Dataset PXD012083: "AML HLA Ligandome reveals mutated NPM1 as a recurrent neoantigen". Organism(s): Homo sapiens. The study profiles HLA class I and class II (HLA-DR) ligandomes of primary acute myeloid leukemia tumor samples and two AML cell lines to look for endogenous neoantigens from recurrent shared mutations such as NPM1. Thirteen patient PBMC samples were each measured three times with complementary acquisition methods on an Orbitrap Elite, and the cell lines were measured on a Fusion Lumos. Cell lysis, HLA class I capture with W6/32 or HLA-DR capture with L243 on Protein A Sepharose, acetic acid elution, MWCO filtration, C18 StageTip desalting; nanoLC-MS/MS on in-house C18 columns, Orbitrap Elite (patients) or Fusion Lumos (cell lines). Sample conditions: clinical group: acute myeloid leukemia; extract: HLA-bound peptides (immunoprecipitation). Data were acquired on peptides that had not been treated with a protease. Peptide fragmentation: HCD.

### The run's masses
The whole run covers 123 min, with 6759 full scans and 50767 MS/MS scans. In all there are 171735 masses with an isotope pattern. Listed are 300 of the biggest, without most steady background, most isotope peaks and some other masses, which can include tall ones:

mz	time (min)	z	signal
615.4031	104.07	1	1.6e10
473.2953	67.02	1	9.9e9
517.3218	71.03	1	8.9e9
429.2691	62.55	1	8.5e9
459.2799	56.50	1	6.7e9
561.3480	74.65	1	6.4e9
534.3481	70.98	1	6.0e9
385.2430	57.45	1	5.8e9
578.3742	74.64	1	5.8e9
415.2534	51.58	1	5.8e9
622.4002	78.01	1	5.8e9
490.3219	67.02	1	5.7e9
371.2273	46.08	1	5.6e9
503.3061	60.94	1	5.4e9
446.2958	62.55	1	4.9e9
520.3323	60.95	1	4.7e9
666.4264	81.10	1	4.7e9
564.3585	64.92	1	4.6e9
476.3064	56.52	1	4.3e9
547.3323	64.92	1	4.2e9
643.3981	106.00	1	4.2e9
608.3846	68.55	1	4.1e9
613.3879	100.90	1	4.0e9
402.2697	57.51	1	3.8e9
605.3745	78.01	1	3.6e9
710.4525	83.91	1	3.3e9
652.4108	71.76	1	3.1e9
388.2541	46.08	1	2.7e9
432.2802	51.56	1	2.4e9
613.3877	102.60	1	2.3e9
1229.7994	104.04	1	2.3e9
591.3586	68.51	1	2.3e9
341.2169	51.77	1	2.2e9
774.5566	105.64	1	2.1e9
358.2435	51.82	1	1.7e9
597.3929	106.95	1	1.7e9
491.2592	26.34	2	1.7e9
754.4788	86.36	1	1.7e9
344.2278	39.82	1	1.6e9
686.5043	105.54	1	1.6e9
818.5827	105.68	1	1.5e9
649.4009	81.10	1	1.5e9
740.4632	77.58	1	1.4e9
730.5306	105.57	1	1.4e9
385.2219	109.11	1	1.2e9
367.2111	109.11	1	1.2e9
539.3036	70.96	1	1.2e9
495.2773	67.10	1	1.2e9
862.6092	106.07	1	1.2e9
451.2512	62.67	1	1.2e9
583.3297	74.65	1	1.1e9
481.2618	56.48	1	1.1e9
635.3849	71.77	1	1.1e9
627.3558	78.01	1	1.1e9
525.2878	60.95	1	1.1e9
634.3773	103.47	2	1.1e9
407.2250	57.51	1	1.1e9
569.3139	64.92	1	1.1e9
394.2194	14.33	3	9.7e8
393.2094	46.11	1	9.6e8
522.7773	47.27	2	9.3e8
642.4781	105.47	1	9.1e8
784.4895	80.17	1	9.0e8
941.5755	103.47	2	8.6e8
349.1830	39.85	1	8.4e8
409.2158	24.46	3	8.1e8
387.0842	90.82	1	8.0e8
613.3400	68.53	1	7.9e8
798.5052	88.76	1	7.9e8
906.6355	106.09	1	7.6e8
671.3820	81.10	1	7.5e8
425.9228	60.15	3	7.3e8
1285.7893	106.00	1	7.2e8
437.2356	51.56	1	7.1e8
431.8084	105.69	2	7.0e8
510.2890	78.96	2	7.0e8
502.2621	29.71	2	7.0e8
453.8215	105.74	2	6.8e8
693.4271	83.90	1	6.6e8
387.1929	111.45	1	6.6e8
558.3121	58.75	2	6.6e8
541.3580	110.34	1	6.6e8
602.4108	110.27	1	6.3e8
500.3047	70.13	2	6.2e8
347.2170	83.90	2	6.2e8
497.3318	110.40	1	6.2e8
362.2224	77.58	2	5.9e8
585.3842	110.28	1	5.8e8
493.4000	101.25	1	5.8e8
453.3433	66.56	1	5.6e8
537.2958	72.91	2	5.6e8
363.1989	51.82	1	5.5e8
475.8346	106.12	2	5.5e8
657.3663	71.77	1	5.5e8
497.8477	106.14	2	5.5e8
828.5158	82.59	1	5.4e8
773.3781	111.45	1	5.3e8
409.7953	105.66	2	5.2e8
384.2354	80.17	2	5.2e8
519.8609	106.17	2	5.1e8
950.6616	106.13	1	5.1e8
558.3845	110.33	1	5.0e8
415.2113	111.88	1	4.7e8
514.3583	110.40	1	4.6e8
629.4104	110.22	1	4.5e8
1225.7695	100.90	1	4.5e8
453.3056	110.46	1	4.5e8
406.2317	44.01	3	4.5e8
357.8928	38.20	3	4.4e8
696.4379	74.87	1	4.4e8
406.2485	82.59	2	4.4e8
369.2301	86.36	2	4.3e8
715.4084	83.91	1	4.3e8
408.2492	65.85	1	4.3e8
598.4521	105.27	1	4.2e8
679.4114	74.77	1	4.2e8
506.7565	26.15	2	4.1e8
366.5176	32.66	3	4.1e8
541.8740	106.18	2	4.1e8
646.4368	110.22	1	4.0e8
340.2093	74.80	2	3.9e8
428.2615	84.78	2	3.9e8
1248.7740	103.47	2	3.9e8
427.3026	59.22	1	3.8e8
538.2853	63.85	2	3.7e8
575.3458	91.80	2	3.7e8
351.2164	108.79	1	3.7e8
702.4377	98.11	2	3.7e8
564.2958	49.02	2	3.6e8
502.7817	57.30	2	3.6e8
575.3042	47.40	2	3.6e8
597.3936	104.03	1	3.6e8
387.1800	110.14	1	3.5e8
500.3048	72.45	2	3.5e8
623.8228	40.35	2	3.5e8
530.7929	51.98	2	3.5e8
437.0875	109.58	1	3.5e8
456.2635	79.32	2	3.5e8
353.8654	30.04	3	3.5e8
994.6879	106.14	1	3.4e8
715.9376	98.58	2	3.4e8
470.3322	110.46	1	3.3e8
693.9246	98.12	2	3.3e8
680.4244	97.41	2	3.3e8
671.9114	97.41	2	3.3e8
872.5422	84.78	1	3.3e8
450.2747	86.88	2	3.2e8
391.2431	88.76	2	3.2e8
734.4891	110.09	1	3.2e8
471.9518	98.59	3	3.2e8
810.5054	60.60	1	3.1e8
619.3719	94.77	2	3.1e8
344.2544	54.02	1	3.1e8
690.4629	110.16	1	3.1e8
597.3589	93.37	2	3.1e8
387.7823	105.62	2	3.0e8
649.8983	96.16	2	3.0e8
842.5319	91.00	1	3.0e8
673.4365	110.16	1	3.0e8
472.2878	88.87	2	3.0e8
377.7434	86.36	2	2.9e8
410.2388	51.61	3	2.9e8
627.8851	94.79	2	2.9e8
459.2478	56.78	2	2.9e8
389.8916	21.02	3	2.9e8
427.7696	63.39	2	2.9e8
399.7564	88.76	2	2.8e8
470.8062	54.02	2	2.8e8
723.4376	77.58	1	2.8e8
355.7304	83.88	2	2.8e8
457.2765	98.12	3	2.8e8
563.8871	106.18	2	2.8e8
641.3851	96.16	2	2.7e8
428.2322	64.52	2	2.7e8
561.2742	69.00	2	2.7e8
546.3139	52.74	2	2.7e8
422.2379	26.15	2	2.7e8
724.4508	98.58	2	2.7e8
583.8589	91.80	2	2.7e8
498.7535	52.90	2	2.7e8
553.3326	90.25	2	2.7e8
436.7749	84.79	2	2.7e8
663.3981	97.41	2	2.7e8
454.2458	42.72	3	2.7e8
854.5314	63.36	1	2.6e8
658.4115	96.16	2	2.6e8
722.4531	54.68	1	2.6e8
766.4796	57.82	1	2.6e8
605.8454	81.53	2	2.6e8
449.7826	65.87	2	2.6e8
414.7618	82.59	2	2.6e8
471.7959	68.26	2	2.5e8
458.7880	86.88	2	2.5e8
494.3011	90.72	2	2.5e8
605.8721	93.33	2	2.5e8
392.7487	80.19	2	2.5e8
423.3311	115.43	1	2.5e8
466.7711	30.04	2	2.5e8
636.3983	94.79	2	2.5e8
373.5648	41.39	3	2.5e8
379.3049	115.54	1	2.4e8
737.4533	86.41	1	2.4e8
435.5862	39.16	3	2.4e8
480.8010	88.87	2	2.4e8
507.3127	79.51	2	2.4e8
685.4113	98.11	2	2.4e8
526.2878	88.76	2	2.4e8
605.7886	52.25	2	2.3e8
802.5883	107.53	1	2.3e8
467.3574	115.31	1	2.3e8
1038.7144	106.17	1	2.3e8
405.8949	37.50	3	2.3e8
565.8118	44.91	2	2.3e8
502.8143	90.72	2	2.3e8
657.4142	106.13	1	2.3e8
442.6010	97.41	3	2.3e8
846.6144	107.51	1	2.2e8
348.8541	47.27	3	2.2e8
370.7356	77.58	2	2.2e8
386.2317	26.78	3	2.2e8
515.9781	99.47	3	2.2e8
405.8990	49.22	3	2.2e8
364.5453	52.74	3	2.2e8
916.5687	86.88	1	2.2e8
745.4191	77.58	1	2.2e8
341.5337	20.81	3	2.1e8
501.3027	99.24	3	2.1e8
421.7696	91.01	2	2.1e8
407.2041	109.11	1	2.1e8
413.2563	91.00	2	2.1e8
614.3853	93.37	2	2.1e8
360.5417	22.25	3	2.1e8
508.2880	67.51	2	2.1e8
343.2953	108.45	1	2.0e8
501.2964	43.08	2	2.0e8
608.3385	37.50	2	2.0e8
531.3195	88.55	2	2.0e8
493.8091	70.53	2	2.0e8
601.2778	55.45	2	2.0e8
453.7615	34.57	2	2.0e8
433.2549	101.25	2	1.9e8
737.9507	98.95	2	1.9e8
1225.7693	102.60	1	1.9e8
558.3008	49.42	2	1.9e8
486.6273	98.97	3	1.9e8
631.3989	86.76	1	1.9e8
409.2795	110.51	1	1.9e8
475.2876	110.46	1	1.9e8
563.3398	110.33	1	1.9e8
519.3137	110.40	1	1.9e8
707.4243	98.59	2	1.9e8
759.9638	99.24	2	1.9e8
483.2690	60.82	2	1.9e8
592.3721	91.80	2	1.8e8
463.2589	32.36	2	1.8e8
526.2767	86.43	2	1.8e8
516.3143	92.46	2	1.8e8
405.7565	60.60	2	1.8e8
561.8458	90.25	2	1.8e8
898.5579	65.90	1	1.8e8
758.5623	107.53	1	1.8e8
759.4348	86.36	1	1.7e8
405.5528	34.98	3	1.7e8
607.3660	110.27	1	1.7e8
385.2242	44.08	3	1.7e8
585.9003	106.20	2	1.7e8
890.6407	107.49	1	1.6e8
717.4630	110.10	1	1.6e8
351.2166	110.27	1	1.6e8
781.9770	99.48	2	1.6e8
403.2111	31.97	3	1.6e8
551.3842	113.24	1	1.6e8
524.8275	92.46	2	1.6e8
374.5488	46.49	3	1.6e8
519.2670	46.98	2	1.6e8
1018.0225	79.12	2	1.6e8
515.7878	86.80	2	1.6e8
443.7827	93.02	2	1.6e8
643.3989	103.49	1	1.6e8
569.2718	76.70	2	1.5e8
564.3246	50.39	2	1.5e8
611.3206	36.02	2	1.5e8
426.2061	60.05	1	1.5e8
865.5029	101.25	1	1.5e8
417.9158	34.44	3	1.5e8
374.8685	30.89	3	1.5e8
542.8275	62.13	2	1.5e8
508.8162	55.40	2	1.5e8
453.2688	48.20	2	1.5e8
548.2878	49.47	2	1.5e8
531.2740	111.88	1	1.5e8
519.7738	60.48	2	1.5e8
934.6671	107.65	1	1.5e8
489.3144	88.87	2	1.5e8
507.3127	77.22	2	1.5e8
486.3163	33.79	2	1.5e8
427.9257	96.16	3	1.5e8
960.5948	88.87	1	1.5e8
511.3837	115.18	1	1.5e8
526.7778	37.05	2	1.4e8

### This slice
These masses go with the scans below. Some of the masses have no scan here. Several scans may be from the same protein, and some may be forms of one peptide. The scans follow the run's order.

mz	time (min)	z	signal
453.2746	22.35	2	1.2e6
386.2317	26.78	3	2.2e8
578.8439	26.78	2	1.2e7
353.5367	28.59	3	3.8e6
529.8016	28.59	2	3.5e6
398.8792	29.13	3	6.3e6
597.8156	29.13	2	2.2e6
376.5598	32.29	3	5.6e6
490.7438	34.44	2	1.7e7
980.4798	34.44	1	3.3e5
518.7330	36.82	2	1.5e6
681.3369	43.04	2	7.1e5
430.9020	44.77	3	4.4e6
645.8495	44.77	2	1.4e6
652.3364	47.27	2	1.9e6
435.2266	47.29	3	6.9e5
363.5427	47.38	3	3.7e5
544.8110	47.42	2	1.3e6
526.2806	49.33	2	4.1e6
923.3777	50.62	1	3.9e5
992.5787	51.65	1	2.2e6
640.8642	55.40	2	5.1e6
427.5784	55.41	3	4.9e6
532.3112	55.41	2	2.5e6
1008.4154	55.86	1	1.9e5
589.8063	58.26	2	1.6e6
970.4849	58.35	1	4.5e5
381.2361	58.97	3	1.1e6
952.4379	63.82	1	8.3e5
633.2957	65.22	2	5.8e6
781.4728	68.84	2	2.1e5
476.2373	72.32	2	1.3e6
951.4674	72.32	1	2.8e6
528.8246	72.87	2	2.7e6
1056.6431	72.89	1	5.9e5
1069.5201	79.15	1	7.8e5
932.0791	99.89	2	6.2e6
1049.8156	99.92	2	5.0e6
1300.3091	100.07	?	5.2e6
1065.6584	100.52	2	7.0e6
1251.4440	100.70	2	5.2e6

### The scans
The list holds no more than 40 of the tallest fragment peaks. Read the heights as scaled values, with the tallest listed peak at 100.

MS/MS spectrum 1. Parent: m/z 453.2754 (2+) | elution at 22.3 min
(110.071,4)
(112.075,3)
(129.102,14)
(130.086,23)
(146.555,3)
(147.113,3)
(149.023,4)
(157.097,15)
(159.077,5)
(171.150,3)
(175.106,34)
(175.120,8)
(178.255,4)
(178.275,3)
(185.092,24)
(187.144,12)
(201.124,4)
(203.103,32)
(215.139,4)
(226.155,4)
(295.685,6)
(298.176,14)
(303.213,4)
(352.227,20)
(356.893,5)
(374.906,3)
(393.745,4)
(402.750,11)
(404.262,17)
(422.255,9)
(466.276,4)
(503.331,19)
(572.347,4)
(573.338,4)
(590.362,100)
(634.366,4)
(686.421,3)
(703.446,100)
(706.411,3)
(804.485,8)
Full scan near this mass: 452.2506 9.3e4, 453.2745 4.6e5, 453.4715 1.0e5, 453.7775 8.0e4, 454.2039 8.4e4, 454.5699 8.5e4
Possible sequences:
1. TTLSVTKR, probability 99%
Protein: Thioredoxin reductase 1, cytoplasmic (TXNRD1, Q16881)
Annotation: a2 175.106 | y1 175.120 | b2-H2O 185.092 | int TL-CO 187.144 | int LS 201.124 | b2 203.103 | int TL 215.139 | y5++ 295.685 | b3-H2O 298.176 | y2 303.213 | y6++ 352.227 | y7-H2O++ 393.745 | y7++ 402.750 | y3 404.262 | y4 503.331 | y5-H2O 572.347 | y5-NH3 573.338 | y5 590.362 | y6-NH3 686.421 | y6 703.446

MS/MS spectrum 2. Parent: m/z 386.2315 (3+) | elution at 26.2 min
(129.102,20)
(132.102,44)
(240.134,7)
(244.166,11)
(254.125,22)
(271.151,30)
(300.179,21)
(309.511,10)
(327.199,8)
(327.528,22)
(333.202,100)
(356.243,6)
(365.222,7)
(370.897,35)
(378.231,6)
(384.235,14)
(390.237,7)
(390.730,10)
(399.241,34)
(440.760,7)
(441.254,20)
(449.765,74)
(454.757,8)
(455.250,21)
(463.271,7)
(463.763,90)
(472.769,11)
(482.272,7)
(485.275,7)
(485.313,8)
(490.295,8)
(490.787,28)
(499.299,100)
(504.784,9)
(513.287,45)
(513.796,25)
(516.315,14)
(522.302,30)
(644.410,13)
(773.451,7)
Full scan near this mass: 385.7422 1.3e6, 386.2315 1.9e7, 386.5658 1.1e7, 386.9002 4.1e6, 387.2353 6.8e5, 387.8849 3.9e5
Possible sequences:
1. NRIEKREVL, probability 99%
Protein: RNA polymerase-associated protein RTF1 homolog (RTF1, Q92541)
Annotation: y1 132.102 | b2-NH3 254.125 | b2 271.151 | a3 356.243 | b3 384.235 | b6-H2O++ 390.237 | b6-NH3++ 390.730 | b6++ 399.241 | b7-H2O++ 454.757 | b7-NH3++ 455.250 | b7++ 463.763 | b8-NH3++ 504.784 | y4 516.315 | y5 644.410 | y6 773.451

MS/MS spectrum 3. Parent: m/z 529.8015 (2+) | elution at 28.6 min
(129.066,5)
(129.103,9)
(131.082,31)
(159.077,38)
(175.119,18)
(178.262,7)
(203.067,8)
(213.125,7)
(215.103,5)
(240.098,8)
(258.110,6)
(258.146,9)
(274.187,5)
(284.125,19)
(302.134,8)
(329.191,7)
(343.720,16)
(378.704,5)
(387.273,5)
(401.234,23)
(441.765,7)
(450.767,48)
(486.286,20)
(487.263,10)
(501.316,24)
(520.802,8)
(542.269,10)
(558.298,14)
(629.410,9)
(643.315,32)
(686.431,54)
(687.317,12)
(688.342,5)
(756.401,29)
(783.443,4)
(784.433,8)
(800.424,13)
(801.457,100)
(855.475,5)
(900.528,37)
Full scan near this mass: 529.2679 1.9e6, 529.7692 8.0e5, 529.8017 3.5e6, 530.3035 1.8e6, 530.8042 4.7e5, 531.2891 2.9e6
Possible sequences:
1. SAVDGKNIVR, probability 99%
Protein: Erbin (ERBIN, Q96RT1)
Annotation: a2 131.082 | b2 159.077 | y1 175.119 | int VD 215.103 | b3 258.146 | y2 274.187 | y6++ 343.720 | y3 387.273 | y7++ 401.234 | y8-H2O++ 441.765 | y8++ 450.767 | y9++ 486.286 | y4 501.316 | precursor-H2O++ 520.802 | y5 629.410 | y6 686.431 | y7-H2O 783.443 | y7-NH3 784.433 | y7 801.457 | y8 900.528

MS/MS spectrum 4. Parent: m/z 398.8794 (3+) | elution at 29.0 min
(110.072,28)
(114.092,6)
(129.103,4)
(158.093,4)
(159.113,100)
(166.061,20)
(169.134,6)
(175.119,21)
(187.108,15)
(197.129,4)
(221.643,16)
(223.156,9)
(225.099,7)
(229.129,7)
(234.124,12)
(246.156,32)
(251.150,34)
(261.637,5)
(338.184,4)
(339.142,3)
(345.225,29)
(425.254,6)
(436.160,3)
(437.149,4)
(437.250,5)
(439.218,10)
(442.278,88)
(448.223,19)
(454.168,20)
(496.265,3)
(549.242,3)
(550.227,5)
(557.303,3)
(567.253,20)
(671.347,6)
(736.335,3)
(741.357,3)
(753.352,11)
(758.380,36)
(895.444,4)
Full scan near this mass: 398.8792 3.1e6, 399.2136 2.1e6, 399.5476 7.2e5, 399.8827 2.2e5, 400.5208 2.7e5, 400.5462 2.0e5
Possible sequences:
1. SVIHSNDPVAR, probability 99%
Protein: Integrator complex subunit 7 (INTS7, Q9NVH2)
Annotation: imm. H 110.072 | y1-NH3 158.093 | a2 159.113 | int PV-CO 169.134 | y1 175.119 | b2 187.108 | int PV 197.129 | y4++ 221.643 | int IH-CO 223.156 | int HS 225.099 | y2-NH3 229.129 | y2 246.156 | int IH 251.150 | int IHS 338.184 | int HSN 339.142 | y3 345.225 | y4-NH3 425.254 | b4 437.250 | y8-H2O++ 439.218 | y4 442.278 | y8++ 448.223 | int HSND 454.168 | y5 557.303 | y6 671.347 | y7-NH3 741.357 | b7 753.352 | y7 758.380 | y8 895.444

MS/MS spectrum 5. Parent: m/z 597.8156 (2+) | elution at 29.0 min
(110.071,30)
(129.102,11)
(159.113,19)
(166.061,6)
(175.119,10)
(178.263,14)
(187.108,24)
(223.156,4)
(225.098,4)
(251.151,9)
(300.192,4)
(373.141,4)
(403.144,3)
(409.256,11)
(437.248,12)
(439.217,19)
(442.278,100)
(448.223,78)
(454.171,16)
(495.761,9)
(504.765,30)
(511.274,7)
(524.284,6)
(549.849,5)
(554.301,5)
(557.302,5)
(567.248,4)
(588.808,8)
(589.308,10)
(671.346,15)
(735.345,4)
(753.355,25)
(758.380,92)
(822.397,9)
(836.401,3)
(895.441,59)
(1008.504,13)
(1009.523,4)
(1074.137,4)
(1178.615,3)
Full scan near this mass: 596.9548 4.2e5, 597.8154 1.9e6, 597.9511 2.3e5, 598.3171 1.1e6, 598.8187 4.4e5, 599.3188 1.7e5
The same neutral mass as scan 4, in a different charge state and at about the same time. Shared peaks include scan 4's b7, y1, y4, y5, y6, y7, y8 and y8++.
Possible sequences:
1. SVIHSNDPVAR, probability 99%
Protein: Integrator complex subunit 7 (INTS7, Q9NVH2)
Annotation: imm. H 110.071 | a2 159.113 | y1 175.119 | b2 187.108 | int IH-CO 223.156 | int HS 225.098 | int IH 251.151 | b3 300.192 | a4 409.256 | b4 437.248 | y8-H2O++ 439.217 | y4 442.278 | y8++ 448.223 | int HSND 454.171 | y9-H2O++ 495.761 | y9++ 504.765 | b5 524.284 | y10++ 554.301 | y5 557.302 | precursor-H2O++ 588.808 | precursor-NH3++ 589.308 | y6 671.346 | b7-H2O 735.345 | b7 753.355 | y7 758.380 | y8 895.441

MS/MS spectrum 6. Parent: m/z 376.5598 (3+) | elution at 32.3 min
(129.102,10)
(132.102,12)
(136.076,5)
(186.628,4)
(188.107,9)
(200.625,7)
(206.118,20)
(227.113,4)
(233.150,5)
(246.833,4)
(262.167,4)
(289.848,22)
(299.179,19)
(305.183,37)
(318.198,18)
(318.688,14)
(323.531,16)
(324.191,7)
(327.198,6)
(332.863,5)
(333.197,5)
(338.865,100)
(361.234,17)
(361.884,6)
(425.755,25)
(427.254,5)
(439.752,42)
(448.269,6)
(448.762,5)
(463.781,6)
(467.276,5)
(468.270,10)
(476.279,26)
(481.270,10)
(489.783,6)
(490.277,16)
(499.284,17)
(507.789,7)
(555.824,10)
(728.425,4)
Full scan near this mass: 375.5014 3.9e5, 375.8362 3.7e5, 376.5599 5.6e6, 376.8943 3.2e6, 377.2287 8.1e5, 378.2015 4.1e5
Possible sequences:
1. SRRPRLETI, probability 95%
Protein: Lysine-specific demethylase 5A (KDM5A, P29375) (or a close relative)
Annotation: y1 132.102 | b3++ 200.625 | b2-NH3 227.113 | y2 233.150 | b5-H2O++ 318.198 | b5-NH3++ 318.688 | b5++ 327.198 | b7-NH3++ 439.752 | b7++ 448.269 | b8-H2O++ 489.783 | b8-NH3++ 490.277 | y6 728.425

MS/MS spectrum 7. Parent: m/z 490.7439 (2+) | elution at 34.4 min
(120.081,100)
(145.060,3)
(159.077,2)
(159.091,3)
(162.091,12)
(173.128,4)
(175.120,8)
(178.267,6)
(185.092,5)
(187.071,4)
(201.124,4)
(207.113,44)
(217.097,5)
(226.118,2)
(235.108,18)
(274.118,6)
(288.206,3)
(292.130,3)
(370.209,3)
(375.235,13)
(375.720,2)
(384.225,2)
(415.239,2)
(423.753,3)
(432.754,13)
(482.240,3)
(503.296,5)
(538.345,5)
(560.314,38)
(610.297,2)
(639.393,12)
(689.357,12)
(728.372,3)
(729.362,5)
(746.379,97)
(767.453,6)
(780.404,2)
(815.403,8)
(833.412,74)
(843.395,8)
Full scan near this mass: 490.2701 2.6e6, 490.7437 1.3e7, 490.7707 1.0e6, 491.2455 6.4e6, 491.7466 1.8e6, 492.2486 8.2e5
Possible sequences:
1. FSGEGQSLR, probability 99%
Protein: Ubiquitin recognition factor in ER-associated degradation protein 1 (UFD1, Q92890)
Annotation: imm. F 120.081 | int SG 145.060 | int GE-CO 159.077 | int SL-CO 173.128 | y1 175.120 | int GE 187.071 | int SL 201.124 | a2 207.113 | b2-H2O 217.097 | b2 235.108 | b3-H2O 274.118 | y2 288.206 | b3 292.130 | y3 375.235 | y4 503.296 | y5 560.314 | y6 689.357 | y7-H2O 728.372 | y7 746.379 | y8-H2O 815.403 | y8 833.412

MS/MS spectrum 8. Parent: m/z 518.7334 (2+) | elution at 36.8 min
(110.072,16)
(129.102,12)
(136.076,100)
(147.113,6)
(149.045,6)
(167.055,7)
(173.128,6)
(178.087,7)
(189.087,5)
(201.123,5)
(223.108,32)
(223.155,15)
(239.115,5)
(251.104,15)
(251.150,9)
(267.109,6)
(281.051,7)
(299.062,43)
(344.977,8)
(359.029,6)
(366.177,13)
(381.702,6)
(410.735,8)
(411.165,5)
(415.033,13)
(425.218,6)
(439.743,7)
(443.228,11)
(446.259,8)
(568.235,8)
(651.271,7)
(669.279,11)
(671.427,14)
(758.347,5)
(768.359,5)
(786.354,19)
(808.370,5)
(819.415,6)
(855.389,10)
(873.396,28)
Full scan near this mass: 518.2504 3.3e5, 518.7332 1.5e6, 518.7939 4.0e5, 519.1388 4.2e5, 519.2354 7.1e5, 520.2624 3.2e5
Possible sequences:
1. YSDVEHTSV, probability 90%
Protein: TM2 domain-containing protein 2 (TM2D2, Q9BX73)
Annotation: imm. H 110.072 | imm. Y 136.076 | int TS 189.087 | a2 223.108 | int HT 239.115 | b2 251.104 | int EH 267.109 | int VEH 366.177 | y4-H2O 425.218 | y4 443.228 | y7-H2O 768.359 | y7 786.354 | y8-H2O 855.389 | y8 873.396

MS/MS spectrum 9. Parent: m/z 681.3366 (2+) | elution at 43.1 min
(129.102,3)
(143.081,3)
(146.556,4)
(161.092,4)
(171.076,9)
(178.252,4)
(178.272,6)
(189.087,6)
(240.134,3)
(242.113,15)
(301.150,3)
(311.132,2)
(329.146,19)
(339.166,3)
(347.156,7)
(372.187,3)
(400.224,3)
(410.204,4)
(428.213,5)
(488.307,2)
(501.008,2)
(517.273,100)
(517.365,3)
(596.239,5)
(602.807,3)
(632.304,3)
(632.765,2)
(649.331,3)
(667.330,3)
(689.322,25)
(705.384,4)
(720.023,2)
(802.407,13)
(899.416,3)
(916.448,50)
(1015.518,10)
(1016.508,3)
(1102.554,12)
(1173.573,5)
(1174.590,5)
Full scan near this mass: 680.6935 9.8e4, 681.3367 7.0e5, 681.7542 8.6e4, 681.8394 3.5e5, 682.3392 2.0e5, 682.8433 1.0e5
Possible sequences:
1. STASVNLGDPGSTR, probability 99%
Protein: Erbin (ERBIN, Q96RT1)
Annotation: a2 161.092 | b2-H2O 171.076 | b2 189.087 | b3-H2O 242.113 | int SVN 301.150 | b4-H2O 329.146 | b4 347.156 | int ASVN 372.187 | b5-H2O 428.213 | y5 517.273 | y6 632.304 | y7 689.322 | y8 802.407 | y9-NH3 899.416 | y9 916.448 | y10 1015.518 | y11 1102.554

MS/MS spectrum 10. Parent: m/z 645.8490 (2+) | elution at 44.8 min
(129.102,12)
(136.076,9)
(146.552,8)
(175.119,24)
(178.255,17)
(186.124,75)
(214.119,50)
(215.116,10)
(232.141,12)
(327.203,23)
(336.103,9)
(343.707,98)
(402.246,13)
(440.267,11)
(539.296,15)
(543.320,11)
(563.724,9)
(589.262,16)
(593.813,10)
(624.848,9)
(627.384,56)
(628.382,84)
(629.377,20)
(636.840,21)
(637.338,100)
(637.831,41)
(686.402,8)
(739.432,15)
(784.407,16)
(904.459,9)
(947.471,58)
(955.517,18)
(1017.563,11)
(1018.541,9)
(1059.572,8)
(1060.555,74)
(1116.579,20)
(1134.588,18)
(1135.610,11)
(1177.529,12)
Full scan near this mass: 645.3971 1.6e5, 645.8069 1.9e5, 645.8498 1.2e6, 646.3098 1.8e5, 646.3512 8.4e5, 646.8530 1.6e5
Possible sequences:
1. NVLYDRQGIGR, probability 99%
Protein: COP9 signalosome complex subunit 6 (COPS6, Q7L5N1)
Annotation: imm. Y 136.076 | y1 175.119 | a2 186.124 | b2 214.119 | y2-NH3 215.116 | y2 232.141 | b3 327.203 | y6++ 343.707 | y4 402.246 | y9++ 539.296 | precursor-H2O++ 636.840 | precursor-NH3++ 637.338 | y6 686.402 | y7-NH3 784.407 | y8-NH3 947.471 | b9 1059.572 | y9-NH3 1060.555 | b10 1116.579

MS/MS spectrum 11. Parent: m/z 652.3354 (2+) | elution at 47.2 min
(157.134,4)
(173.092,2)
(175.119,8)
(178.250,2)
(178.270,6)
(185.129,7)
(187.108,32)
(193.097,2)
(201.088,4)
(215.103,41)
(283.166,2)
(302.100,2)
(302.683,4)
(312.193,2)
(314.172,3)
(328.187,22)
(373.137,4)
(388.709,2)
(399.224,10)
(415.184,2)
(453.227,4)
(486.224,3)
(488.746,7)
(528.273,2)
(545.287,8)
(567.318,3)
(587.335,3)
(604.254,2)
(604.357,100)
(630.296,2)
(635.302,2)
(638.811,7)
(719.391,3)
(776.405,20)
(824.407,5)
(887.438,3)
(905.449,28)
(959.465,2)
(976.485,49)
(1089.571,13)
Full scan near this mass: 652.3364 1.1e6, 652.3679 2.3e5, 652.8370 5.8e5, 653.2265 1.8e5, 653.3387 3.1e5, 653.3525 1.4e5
Possible sequences:
1. DVIAEGDPGFKR, probability 99%
Protein: Protein FAM114A2 (FAM114A2, Q9NRY5)
Annotation: int IA-CO 157.134 | int AE-CO 173.092 | y1 175.119 | int IA 185.129 | a2 187.108 | int AE 201.088 | b2 215.103 | int EGD 302.100 | int IAE 314.172 | b3 328.187 | int AEGD 373.137 | y7++ 388.709 | b4 399.224 | y8++ 453.227 | y9++ 488.746 | y10++ 545.287 | y5-NH3 587.335 | y5 604.357 | y6 719.391 | y7 776.405 | y8-H2O 887.438 | y8 905.449 | y9-NH3 959.465 | y9 976.485 | y10 1089.571

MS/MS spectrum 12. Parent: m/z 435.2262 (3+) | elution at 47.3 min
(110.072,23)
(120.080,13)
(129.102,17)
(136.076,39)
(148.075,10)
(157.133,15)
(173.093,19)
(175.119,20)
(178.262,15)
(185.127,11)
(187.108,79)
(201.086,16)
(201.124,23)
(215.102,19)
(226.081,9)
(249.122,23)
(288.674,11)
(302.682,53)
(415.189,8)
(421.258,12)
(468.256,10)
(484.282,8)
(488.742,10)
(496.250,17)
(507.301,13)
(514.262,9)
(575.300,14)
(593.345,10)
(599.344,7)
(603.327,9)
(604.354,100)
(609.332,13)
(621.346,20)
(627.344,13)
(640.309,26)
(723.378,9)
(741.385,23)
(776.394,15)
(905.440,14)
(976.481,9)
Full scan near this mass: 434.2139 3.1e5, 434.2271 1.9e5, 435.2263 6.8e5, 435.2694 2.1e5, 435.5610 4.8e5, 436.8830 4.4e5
The same neutral mass as scan 11, in a different charge state and at about the same time. Recurring here: that scan's b2, y1, y5, y7, y8, y9 and y9++.
Possible sequences:
1. DVIAEGDPGFKR, probability 99%
Protein: Protein FAM114A2 (FAM114A2, Q9NRY5)
Annotation: imm. F 120.080 | int IA-CO 157.133 | int AE-CO 173.093 | y1 175.119 | int IA 185.127 | a2 187.108 | int AE 201.086 | b2 215.102 | y5++ 302.682 | y9++ 488.742 | y4 507.301 | y5 604.354 | y7 776.394 | y8 905.440 | y9 976.481

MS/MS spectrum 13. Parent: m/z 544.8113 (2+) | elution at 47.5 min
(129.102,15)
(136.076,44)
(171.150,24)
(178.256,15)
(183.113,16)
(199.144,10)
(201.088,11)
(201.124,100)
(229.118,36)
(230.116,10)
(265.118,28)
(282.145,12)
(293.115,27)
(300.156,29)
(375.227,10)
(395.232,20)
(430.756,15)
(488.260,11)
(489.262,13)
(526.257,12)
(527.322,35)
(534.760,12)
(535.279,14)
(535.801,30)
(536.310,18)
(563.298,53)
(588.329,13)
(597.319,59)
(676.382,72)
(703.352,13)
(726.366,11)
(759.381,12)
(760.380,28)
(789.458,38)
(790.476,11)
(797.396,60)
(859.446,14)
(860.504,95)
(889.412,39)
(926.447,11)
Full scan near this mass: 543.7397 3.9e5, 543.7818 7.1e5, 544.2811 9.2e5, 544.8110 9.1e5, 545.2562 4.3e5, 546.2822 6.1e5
Possible sequences:
1. EVALIMREK, probability 99%
Protein: KAT8 regulatory NSL complex subunit 2 (KANSL2, Q9H9L4)
Annotation: y1-H2O 129.102 | a2 201.124 | b2 229.118 | b3-H2O 282.145 | b3 300.156 | y6++ 395.232 | y7++ 430.756 | precursor-H2O++ 535.801 | y4 563.298 | y5 676.382 | y7 860.504

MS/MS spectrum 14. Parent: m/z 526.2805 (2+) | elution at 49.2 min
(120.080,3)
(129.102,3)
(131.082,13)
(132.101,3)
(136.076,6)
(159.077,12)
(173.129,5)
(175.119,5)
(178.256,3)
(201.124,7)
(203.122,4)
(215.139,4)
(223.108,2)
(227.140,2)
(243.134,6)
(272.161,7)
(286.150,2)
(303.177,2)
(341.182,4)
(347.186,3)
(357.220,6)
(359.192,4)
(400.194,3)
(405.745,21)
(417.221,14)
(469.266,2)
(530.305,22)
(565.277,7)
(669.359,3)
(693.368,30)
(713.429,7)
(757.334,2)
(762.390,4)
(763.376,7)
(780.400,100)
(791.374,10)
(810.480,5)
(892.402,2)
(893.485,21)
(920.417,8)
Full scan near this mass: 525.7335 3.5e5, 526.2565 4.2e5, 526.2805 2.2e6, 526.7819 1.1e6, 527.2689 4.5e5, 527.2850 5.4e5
Possible sequences:
1. SAISYINQR, probability 99%
Protein: RNA polymerase-associated protein RTF1 homolog (RTF1, Q92541)
Annotation: a2 131.082 | imm. Y 136.076 | b2 159.077 | int IS-CO 173.129 | y1 175.119 | int IS 201.124 | b3 272.161 | y2-NH3 286.150 | y2 303.177 | b4-H2O 341.182 | y5++ 347.186 | b4 359.192 | y3-NH3 400.194 | y3 417.221 | y4 530.305 | y5 693.368 | y6-H2O 762.390 | y6-NH3 763.376 | y6 780.400 | y7 893.485

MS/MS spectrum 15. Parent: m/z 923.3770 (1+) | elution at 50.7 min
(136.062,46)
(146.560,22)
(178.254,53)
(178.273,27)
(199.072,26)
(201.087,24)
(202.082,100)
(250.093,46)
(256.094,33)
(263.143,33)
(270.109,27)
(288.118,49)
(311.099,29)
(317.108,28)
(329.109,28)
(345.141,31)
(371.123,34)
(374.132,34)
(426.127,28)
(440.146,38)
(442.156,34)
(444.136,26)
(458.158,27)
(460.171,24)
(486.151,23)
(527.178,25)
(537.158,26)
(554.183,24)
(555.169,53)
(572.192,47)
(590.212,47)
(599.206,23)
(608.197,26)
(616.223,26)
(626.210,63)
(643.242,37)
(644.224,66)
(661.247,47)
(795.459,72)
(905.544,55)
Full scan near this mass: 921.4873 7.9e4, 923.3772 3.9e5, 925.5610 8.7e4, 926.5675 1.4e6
Possible sequences:
1. NSDGSEAML, probability 99%
Protein: CCR4-NOT transcription complex subunit 6-like (CNOT6L, Q96LI5)
Annotation: b2 202.082 | y2 263.143 | int SEA-H2O 270.109 | int SEA 288.118 | b3 317.108 | int GSEA 345.141 | b4 374.132 | b5-NH3 444.136 | b6-H2O 572.192 | b6 590.212 | b7-H2O 643.242 | b7-NH3 644.224 | b7 661.247

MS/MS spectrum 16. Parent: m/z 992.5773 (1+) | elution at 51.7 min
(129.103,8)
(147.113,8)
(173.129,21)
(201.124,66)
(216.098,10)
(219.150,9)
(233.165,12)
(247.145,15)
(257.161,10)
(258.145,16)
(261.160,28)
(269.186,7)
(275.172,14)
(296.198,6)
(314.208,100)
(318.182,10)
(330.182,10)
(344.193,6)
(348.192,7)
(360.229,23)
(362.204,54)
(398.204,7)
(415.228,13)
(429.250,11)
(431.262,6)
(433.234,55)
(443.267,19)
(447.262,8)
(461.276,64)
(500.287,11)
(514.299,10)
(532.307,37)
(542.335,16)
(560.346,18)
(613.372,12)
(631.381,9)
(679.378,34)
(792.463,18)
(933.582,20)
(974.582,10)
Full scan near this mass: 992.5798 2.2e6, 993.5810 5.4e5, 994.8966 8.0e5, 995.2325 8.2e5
Possible sequences:
1. TVIFVASQK, probability 99%
Protein: Integrator complex subunit 7 (INTS7, Q9NVH2)
Annotation: y1-H2O 129.103 | y1 147.113 | a2 173.129 | b2 201.124 | int SQ 216.098 | int FV-CO 219.150 | int IF-CO 233.165 | int FV 247.145 | y2-H2O 257.161 | int VAS 258.145 | int IF 261.160 | y2 275.172 | b3 314.208 | int FVA 318.182 | y3-H2O 344.193 | int VIF 360.229 | y3 362.204 | y4-H2O 415.228 | b4-H2O 443.267 | b4 461.276 | y5-H2O 514.299 | y5 532.307 | b5-H2O 542.335 | b5 560.346 | b6-H2O 613.372 | b6 631.381 | y6 679.378 | y7 792.463

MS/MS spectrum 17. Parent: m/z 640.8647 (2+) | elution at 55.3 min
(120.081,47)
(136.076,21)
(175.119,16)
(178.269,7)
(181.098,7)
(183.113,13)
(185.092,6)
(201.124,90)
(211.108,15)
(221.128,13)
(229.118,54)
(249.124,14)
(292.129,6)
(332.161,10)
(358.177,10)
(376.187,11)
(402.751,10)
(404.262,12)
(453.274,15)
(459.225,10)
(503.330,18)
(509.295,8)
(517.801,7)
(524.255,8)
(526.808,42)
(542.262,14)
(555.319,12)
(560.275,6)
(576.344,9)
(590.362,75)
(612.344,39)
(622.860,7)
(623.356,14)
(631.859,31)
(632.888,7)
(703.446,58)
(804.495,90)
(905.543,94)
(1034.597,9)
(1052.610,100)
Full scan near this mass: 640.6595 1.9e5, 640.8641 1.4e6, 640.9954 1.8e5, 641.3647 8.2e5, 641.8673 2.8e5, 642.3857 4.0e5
Compared with scan 1, this peptide measures about 375.18 Da heavier. Recurring here: that scan's y1, y3, y4, y5, y6 and y7++.
Possible sequences:
1. EVFTTLSVTKR, probability 99%
Protein: Thioredoxin reductase 1, cytoplasmic (TXNRD1, Q16881)
Annotation: imm. F 120.081 | y1 175.119 | a2 201.124 | b2-H2O 211.108 | int FT-CO 221.128 | b2 229.118 | int FT 249.124 | b3-H2O 358.177 | b3 376.187 | y7++ 402.751 | y3 404.262 | y8++ 453.274 | b4-H2O 459.225 | y4 503.330 | y9-H2O++ 517.801 | y9++ 526.808 | b5-H2O 560.275 | y10++ 576.344 | y5 590.362 | precursor-H2O++ 631.859 | y6 703.446 | y7 804.495 | y8 905.543 | y9-H2O 1034.597 | y9 1052.610

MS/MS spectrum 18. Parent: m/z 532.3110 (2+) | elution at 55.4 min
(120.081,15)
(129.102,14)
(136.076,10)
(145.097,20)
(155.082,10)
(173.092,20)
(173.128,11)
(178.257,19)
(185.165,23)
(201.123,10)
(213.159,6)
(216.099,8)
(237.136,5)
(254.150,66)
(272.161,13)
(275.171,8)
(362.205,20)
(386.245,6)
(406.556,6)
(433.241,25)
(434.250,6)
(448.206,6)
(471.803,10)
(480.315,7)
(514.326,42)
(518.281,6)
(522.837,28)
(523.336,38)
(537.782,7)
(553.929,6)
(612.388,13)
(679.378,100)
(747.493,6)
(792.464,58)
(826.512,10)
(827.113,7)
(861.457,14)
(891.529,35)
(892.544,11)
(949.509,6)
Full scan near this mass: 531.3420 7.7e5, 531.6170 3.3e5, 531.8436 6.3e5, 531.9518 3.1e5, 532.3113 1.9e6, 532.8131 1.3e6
Against scan 16, this peptide measures about 71.04 Da heavier. Shared peaks include scan 16's y2, y3, y6 and y7. Moved by the same mass: that scan's b2 to 272.161 (b3 here).
Possible sequences:
1. ATVIFVASQK, probability 99%
Protein: Integrator complex subunit 7 (INTS7, Q9NVH2)
Annotation: imm. F 120.081 | y1-H2O 129.102 | a2 145.097 | b2-H2O 155.082 | b2 173.092 | int TV-CO 173.128 | int VI-CO 185.165 | int TV 201.123 | int VI 213.159 | int SQ 216.099 | b3-H2O 254.150 | b3 272.161 | y2 275.171 | y3 362.205 | y4 433.241 | y6 679.378 | y7 792.464 | y8 891.529

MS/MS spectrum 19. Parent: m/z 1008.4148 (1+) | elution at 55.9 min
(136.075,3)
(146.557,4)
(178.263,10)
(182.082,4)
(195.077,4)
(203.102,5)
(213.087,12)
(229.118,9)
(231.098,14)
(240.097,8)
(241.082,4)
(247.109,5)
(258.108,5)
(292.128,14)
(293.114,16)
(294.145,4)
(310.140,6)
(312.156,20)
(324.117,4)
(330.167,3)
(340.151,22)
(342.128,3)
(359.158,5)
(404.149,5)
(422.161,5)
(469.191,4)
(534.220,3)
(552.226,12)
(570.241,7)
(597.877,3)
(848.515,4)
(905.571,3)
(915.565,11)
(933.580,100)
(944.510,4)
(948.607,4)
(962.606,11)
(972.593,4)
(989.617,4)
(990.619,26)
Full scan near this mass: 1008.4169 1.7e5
Possible sequences:
1. (pyro)-QEVETEQY, probability 95%
Protein: CCR4-NOT transcription complex subunit 6-like (CNOT6L, Q96LI5) (or a close relative)
Annotation: imm. Y 136.075 | y1 182.082 | a2 213.087 | b2 241.082 | y2-H2O 292.128 | y2 310.140 | a3 312.156 | int VET 330.167 | b3 340.151 | int TEQ 359.158 | b4 469.191 | b5-H2O 552.226 | b5 570.241

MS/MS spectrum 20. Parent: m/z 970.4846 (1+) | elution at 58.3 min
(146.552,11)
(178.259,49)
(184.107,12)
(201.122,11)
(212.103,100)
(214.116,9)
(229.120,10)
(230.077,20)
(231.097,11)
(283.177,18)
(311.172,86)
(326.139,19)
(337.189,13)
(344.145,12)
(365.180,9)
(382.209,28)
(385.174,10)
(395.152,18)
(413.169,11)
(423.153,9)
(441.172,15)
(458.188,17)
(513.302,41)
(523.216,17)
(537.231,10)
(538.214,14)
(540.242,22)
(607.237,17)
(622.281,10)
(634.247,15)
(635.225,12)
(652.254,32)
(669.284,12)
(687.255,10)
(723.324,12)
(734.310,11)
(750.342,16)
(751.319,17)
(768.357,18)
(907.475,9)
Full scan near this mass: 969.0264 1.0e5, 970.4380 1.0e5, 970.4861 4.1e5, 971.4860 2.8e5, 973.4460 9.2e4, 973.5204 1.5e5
Possible sequences:
1. EVDNPNVAL, probability 99%
Protein: N-alpha-acetyltransferase 16, NatA auxiliary subunit (NAA16, Q6N069)
Annotation: a2 201.122 | b2 229.120 | int PNV 311.172 | b3 344.145 | int PNVA 382.209 | int DNPN 441.172 | b4 458.188 | y5 513.302 | b5-H2O 537.231 | b5-NH3 538.214 | b6-NH3 652.254 | b6 669.284 | b7-H2O 750.342 | b7-NH3 751.319 | b7 768.357

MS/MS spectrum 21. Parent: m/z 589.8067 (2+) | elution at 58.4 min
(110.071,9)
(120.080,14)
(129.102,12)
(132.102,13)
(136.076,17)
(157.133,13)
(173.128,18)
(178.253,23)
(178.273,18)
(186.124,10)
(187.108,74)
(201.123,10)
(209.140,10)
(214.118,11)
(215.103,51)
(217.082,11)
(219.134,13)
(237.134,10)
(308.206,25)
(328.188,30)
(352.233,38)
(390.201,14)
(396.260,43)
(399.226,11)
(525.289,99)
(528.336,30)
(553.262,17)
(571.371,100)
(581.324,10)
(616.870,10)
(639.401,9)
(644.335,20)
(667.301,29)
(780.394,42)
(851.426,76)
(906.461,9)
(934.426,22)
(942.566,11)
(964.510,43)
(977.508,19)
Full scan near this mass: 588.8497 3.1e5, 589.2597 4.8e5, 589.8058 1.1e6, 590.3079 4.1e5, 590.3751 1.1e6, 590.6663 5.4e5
Possible sequences:
1. DVIAINYNEK, probability 99%
Protein: Ubiquitin recognition factor in ER-associated degradation protein 1 (UFD1, Q92890)
Annotation: y1-H2O 129.102 | imm. Y 136.076 | a2 187.108 | b2 215.103 | b3 328.188 | y3 390.201 | b4 399.226 | y4 553.262 | y5 667.301 | y6 780.394 | y7 851.426 | y8 964.510

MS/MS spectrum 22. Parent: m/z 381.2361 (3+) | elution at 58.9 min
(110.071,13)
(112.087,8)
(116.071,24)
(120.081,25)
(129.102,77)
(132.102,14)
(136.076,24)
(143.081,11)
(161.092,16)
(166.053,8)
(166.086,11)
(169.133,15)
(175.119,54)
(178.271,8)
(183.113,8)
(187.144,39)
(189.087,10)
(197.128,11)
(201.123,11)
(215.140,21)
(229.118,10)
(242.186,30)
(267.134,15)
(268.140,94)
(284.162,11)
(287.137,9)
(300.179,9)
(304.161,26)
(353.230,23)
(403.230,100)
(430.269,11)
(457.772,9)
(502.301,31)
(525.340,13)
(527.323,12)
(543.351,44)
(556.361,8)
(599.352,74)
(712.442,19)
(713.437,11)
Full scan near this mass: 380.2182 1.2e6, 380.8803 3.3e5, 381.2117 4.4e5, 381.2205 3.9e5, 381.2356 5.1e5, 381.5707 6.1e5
Possible sequences:
1. STLKIPVVER, probability 99%
Protein: Lysine-specific demethylase 5A (KDM5A, P29375)
Annotation: imm. R-NH3 112.087 | a2 161.092 | int PV-CO 169.133 | y1 175.119 | int TL-CO 187.144 | b2 189.087 | int PV 197.128 | int VE-CO 201.123 | int TL 215.140 | int VE 229.118 | int LK 242.186 | b3-H2O 284.162 | y2-NH3 287.137 | y5++ 300.179 | y2 304.161 | y3 403.230 | b4 430.269 | y4 502.301 | b5-H2O 525.340 | b5 543.351 | y5 599.352 | y6 712.442

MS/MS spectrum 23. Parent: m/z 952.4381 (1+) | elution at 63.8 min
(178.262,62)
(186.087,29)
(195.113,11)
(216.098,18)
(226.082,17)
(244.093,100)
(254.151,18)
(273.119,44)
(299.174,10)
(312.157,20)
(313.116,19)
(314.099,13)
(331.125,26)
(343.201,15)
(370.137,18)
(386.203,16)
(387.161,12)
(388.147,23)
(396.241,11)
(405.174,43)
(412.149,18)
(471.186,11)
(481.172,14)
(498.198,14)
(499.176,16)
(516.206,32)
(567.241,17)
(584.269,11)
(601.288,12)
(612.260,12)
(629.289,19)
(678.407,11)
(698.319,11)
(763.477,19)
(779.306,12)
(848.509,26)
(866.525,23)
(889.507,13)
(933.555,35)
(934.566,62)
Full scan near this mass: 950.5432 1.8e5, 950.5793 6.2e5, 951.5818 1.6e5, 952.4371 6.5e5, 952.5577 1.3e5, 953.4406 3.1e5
Possible sequences:
1. NESGQLSAF, probability 99%
Protein: Translocating chain-associated membrane protein 1 (TRAM1, Q15629)
Annotation: a2 216.098 | b2 244.093 | int SGQ 273.119 | int GQL 299.174 | b3 331.125 | b4-H2O 370.137 | int SGQL 386.203 | b4 388.147 | b5-H2O 498.198 | b5-NH3 499.176 | b5 516.206 | b6-NH3 612.260 | b6 629.289

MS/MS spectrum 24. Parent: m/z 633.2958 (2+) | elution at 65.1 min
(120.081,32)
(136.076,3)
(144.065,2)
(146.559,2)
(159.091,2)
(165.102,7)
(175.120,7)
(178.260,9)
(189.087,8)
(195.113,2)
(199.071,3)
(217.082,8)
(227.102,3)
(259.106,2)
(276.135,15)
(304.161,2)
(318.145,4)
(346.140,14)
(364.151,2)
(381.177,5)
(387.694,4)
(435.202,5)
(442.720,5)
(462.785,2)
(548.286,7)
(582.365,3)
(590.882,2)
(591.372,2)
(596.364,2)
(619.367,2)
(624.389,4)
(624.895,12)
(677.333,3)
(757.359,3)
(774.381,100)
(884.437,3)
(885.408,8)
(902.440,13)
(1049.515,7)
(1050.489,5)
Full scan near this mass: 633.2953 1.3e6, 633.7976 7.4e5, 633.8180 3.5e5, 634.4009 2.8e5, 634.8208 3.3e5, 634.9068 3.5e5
Possible sequences:
1. DTFQPEIMER, probability 99%
Protein: Erbin (ERBIN, Q96RT1)
Annotation: imm. F 120.081 | y1 175.120 | a2 189.087 | b2-H2O 199.071 | b2 217.082 | int PE 227.102 | int FQ 276.135 | y2 304.161 | b3-H2O 346.140 | b3 364.151 | y6++ 387.694 | y3 435.202 | y7-H2O++ 442.720 | y4 548.286 | y5 677.333 | y6-NH3 757.359 | y6 774.381 | y7-H2O 884.437 | y7-NH3 885.408 | y7 902.440 | y8 1049.515

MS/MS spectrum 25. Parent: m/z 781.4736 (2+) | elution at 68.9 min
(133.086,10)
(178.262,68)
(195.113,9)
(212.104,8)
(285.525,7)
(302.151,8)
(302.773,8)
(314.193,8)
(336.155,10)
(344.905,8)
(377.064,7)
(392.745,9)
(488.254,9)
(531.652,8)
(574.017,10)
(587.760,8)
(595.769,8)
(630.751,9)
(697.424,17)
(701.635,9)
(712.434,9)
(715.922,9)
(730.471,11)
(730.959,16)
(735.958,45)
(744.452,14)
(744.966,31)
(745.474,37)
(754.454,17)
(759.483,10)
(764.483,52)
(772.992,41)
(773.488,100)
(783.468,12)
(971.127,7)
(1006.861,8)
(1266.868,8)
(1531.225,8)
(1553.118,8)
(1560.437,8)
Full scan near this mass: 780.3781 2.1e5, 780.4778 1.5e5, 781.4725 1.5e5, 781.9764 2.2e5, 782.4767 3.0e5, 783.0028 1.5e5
Possible sequences: none found

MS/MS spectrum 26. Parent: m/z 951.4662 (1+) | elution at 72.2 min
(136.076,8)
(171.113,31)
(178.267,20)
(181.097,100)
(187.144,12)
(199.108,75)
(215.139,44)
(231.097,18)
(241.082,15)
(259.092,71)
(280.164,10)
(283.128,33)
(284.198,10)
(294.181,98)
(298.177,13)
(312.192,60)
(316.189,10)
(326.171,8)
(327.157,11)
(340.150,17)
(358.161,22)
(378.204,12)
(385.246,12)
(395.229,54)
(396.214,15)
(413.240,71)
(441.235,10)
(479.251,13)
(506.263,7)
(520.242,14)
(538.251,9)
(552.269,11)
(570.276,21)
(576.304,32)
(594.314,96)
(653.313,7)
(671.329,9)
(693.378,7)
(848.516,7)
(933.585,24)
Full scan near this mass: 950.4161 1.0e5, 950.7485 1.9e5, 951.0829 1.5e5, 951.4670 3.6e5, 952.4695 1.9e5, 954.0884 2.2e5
Possible sequences:
1. EEVPTLTY, probability 99%
Protein: Leucine-zipper-like transcriptional regulator 1 (LZTR1, Q8N653)
Annotation: imm. Y 136.076 | a2 231.097 | b2 259.092 | int VPT-H2O 280.164 | y2 283.128 | int PTL-H2O 294.181 | int VPT 298.177 | int PTL 312.192 | int TLT 316.189 | int EVP 326.171 | b3 358.161 | y3-H2O 378.204 | y3 396.214 | int PTLT 413.240 | y4-H2O 479.251 | b5-H2O 538.251 | y5-H2O 576.304 | y5 594.314 | y6 693.378

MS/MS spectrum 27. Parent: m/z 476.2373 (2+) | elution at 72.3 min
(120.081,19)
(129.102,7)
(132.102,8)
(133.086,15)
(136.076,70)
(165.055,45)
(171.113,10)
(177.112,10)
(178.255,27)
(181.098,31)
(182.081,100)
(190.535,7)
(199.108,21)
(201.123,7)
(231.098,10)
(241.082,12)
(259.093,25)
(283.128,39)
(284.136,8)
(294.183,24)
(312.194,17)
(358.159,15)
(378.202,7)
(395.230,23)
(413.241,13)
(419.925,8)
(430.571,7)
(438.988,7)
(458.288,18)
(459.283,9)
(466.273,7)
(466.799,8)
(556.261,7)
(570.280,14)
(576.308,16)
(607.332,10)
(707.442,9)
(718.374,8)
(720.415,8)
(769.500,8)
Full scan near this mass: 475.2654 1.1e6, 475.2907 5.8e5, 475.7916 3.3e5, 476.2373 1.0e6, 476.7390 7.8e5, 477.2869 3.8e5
The same neutral mass as scan 26, at another charge and at about the same time. Shared peaks include that scan's b2, b3 and y2.
Possible sequences:
1. EEVPTLTY, probability 98%
Protein: Leucine-zipper-like transcriptional regulator 1 (LZTR1, Q8N653)
Annotation: imm. Y 136.076 | int PT-CO 171.113 | int PT-H2O 181.098 | y1 182.081 | int PT 199.108 | a2 231.098 | b2-H2O 241.082 | b2 259.093 | y2 283.128 | int PTL-H2O 294.183 | int PTL 312.194 | b3 358.159 | y3-H2O 378.202 | int PTLT 413.241 | b5 556.261 | y5-H2O 576.308

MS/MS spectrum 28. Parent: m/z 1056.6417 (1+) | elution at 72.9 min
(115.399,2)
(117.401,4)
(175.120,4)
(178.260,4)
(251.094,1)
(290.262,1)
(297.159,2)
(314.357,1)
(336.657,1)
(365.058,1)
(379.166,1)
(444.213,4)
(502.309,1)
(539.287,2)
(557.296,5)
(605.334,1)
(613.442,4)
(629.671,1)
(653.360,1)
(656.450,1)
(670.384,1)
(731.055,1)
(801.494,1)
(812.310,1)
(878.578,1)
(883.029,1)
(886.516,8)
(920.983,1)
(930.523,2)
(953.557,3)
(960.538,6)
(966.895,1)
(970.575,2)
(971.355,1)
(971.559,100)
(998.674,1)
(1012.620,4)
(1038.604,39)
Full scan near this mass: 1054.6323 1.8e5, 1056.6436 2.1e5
Possible sequences:
1. NTVELIIVR, probability 90%
Protein: Erbin (ERBIN, Q96RT1)
Annotation: y1 175.120 | b4 444.213 | b5-H2O 539.287 | b5 557.296 | y5 613.442 | b6-NH3 653.360 | b6 670.384

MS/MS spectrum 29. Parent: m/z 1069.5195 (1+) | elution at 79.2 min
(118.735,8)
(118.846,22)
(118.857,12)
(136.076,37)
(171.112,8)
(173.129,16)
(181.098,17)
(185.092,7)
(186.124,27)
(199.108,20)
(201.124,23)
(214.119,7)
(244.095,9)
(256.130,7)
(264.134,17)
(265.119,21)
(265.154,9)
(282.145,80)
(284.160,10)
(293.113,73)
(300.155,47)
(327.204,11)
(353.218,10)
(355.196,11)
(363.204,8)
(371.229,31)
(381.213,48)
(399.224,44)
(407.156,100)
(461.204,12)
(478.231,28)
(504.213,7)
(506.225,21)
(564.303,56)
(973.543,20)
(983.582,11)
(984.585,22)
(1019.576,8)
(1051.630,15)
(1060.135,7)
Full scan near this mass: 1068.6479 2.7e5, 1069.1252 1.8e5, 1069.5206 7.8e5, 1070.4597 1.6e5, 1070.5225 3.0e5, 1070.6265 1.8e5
Possible sequences:
1. YENVPTTVF, probability 99%
Protein: Thioredoxin reductase 1, cytoplasmic (TXNRD1, Q16881)
Annotation: imm. Y 136.076 | a2 265.119 | y2 265.154 | int PTT-H2O 282.145 | b2 293.113 | int PTT 300.155 | int VPTT 399.224 | b3 407.156 | a4 478.231 | b4 506.225 | y5 564.303

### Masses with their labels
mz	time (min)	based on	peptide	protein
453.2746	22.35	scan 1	TTLSVTKR	TXNRD1
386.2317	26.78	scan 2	NRIEKREVL	RTF1
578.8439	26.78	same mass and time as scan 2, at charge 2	NRIEKREVL	RTF1
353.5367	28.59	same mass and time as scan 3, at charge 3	SAVDGKNIVR	ERBIN
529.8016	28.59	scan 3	SAVDGKNIVR	ERBIN
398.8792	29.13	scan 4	SVIHSNDPVAR	INTS7
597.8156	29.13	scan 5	SVIHSNDPVAR	INTS7
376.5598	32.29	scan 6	SRRPRLETI	KDM5A (or a close relative)
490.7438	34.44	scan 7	FSGEGQSLR	UFD1
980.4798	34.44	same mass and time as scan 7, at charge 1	FSGEGQSLR	UFD1
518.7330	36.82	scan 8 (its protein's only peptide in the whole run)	YSDVEHTSV	TM2D2 (rests on one peptide)
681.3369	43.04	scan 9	STASVNLGDPGSTR	ERBIN
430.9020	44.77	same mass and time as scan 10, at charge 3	NVLYDRQGIGR	COPS6
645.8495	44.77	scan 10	NVLYDRQGIGR	COPS6
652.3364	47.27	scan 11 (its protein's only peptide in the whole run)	DVIAEGDPGFKR	FAM114A2 (rests on one peptide)
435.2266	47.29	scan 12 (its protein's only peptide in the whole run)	DVIAEGDPGFKR	FAM114A2 (rests on one peptide)
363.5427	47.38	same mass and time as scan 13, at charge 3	EVALIMREK	KANSL2
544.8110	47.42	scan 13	EVALIMREK	KANSL2
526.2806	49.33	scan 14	SAISYINQR	RTF1
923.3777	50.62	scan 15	NSDGSEAML	CNOT6L
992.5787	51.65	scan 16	TVIFVASQK	INTS7
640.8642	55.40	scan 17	EVFTTLSVTKR	TXNRD1
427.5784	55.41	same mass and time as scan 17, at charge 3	EVFTTLSVTKR	TXNRD1
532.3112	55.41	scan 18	ATVIFVASQK	INTS7
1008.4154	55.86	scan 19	(pyro)-QEVETEQY	CNOT6L (or a close relative)
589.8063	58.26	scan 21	DVIAINYNEK	UFD1
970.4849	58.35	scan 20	EVDNPNVAL	NAA16
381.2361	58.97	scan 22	STLKIPVVER	KDM5A
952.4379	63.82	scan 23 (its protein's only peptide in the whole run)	NESGQLSAF	TRAM1 (rests on one peptide)
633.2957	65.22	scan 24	DTFQPEIMER	ERBIN
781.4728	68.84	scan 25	unknown	-
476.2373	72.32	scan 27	EEVPTLTY	LZTR1
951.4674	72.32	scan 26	EEVPTLTY	LZTR1
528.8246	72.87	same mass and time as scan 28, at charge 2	NTVELIIVR	ERBIN
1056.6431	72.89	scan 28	NTVELIIVR	ERBIN
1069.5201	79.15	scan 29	YENVPTTVF	TXNRD1
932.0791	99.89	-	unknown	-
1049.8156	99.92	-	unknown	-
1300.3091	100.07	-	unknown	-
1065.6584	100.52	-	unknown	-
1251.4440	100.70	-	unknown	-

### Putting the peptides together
- Scans 1, 17 and 29: 3 peptides of Thioredoxin reductase 1, cytoplasmic (TXNRD1, Q16881). These scans cover residues 517-525 and 627-637 of its 649 residues.
- Scans 2 and 14: 2 peptides of RNA polymerase-associated protein RTF1 homolog (RTF1, Q92541). These scans cover residues 210-218 and 558-566 of its 710 residues.
- Scans 3, 9, 24 and 28: 4 peptides of Erbin (ERBIN, Q96RT1). These scans cover residues 774-783, 903-912, 1082-1095 and 1400-1408 of its 1412 residues.
- Scans 4, 5, 16 and 18: 3 peptides of Integrator complex subunit 7 (INTS7, Q9NVH2). These scans cover residues 109-119 and 494-503 of its 962 residues.
- Scans 6 and 22: 2 peptides of Lysine-specific demethylase 5A (KDM5A, P29375). These scans cover residues 103-112 and 1218-1226 of its 1690 residues. 1 of the peptides could also come from a close relative.
- Scans 7 and 21: 2 peptides of Ubiquitin recognition factor in ER-associated degradation protein 1 (UFD1, Q92890). These scans cover residues 156-165 and 293-301 of its 307 residues.
- Scans 15 and 19: 2 peptides of CCR4-NOT transcription complex subunit 6-like (CNOT6L, Q96LI5). These scans cover residues 239-246 and 309-317 of its 555 residues. 1 of the peptides could also come from a close relative.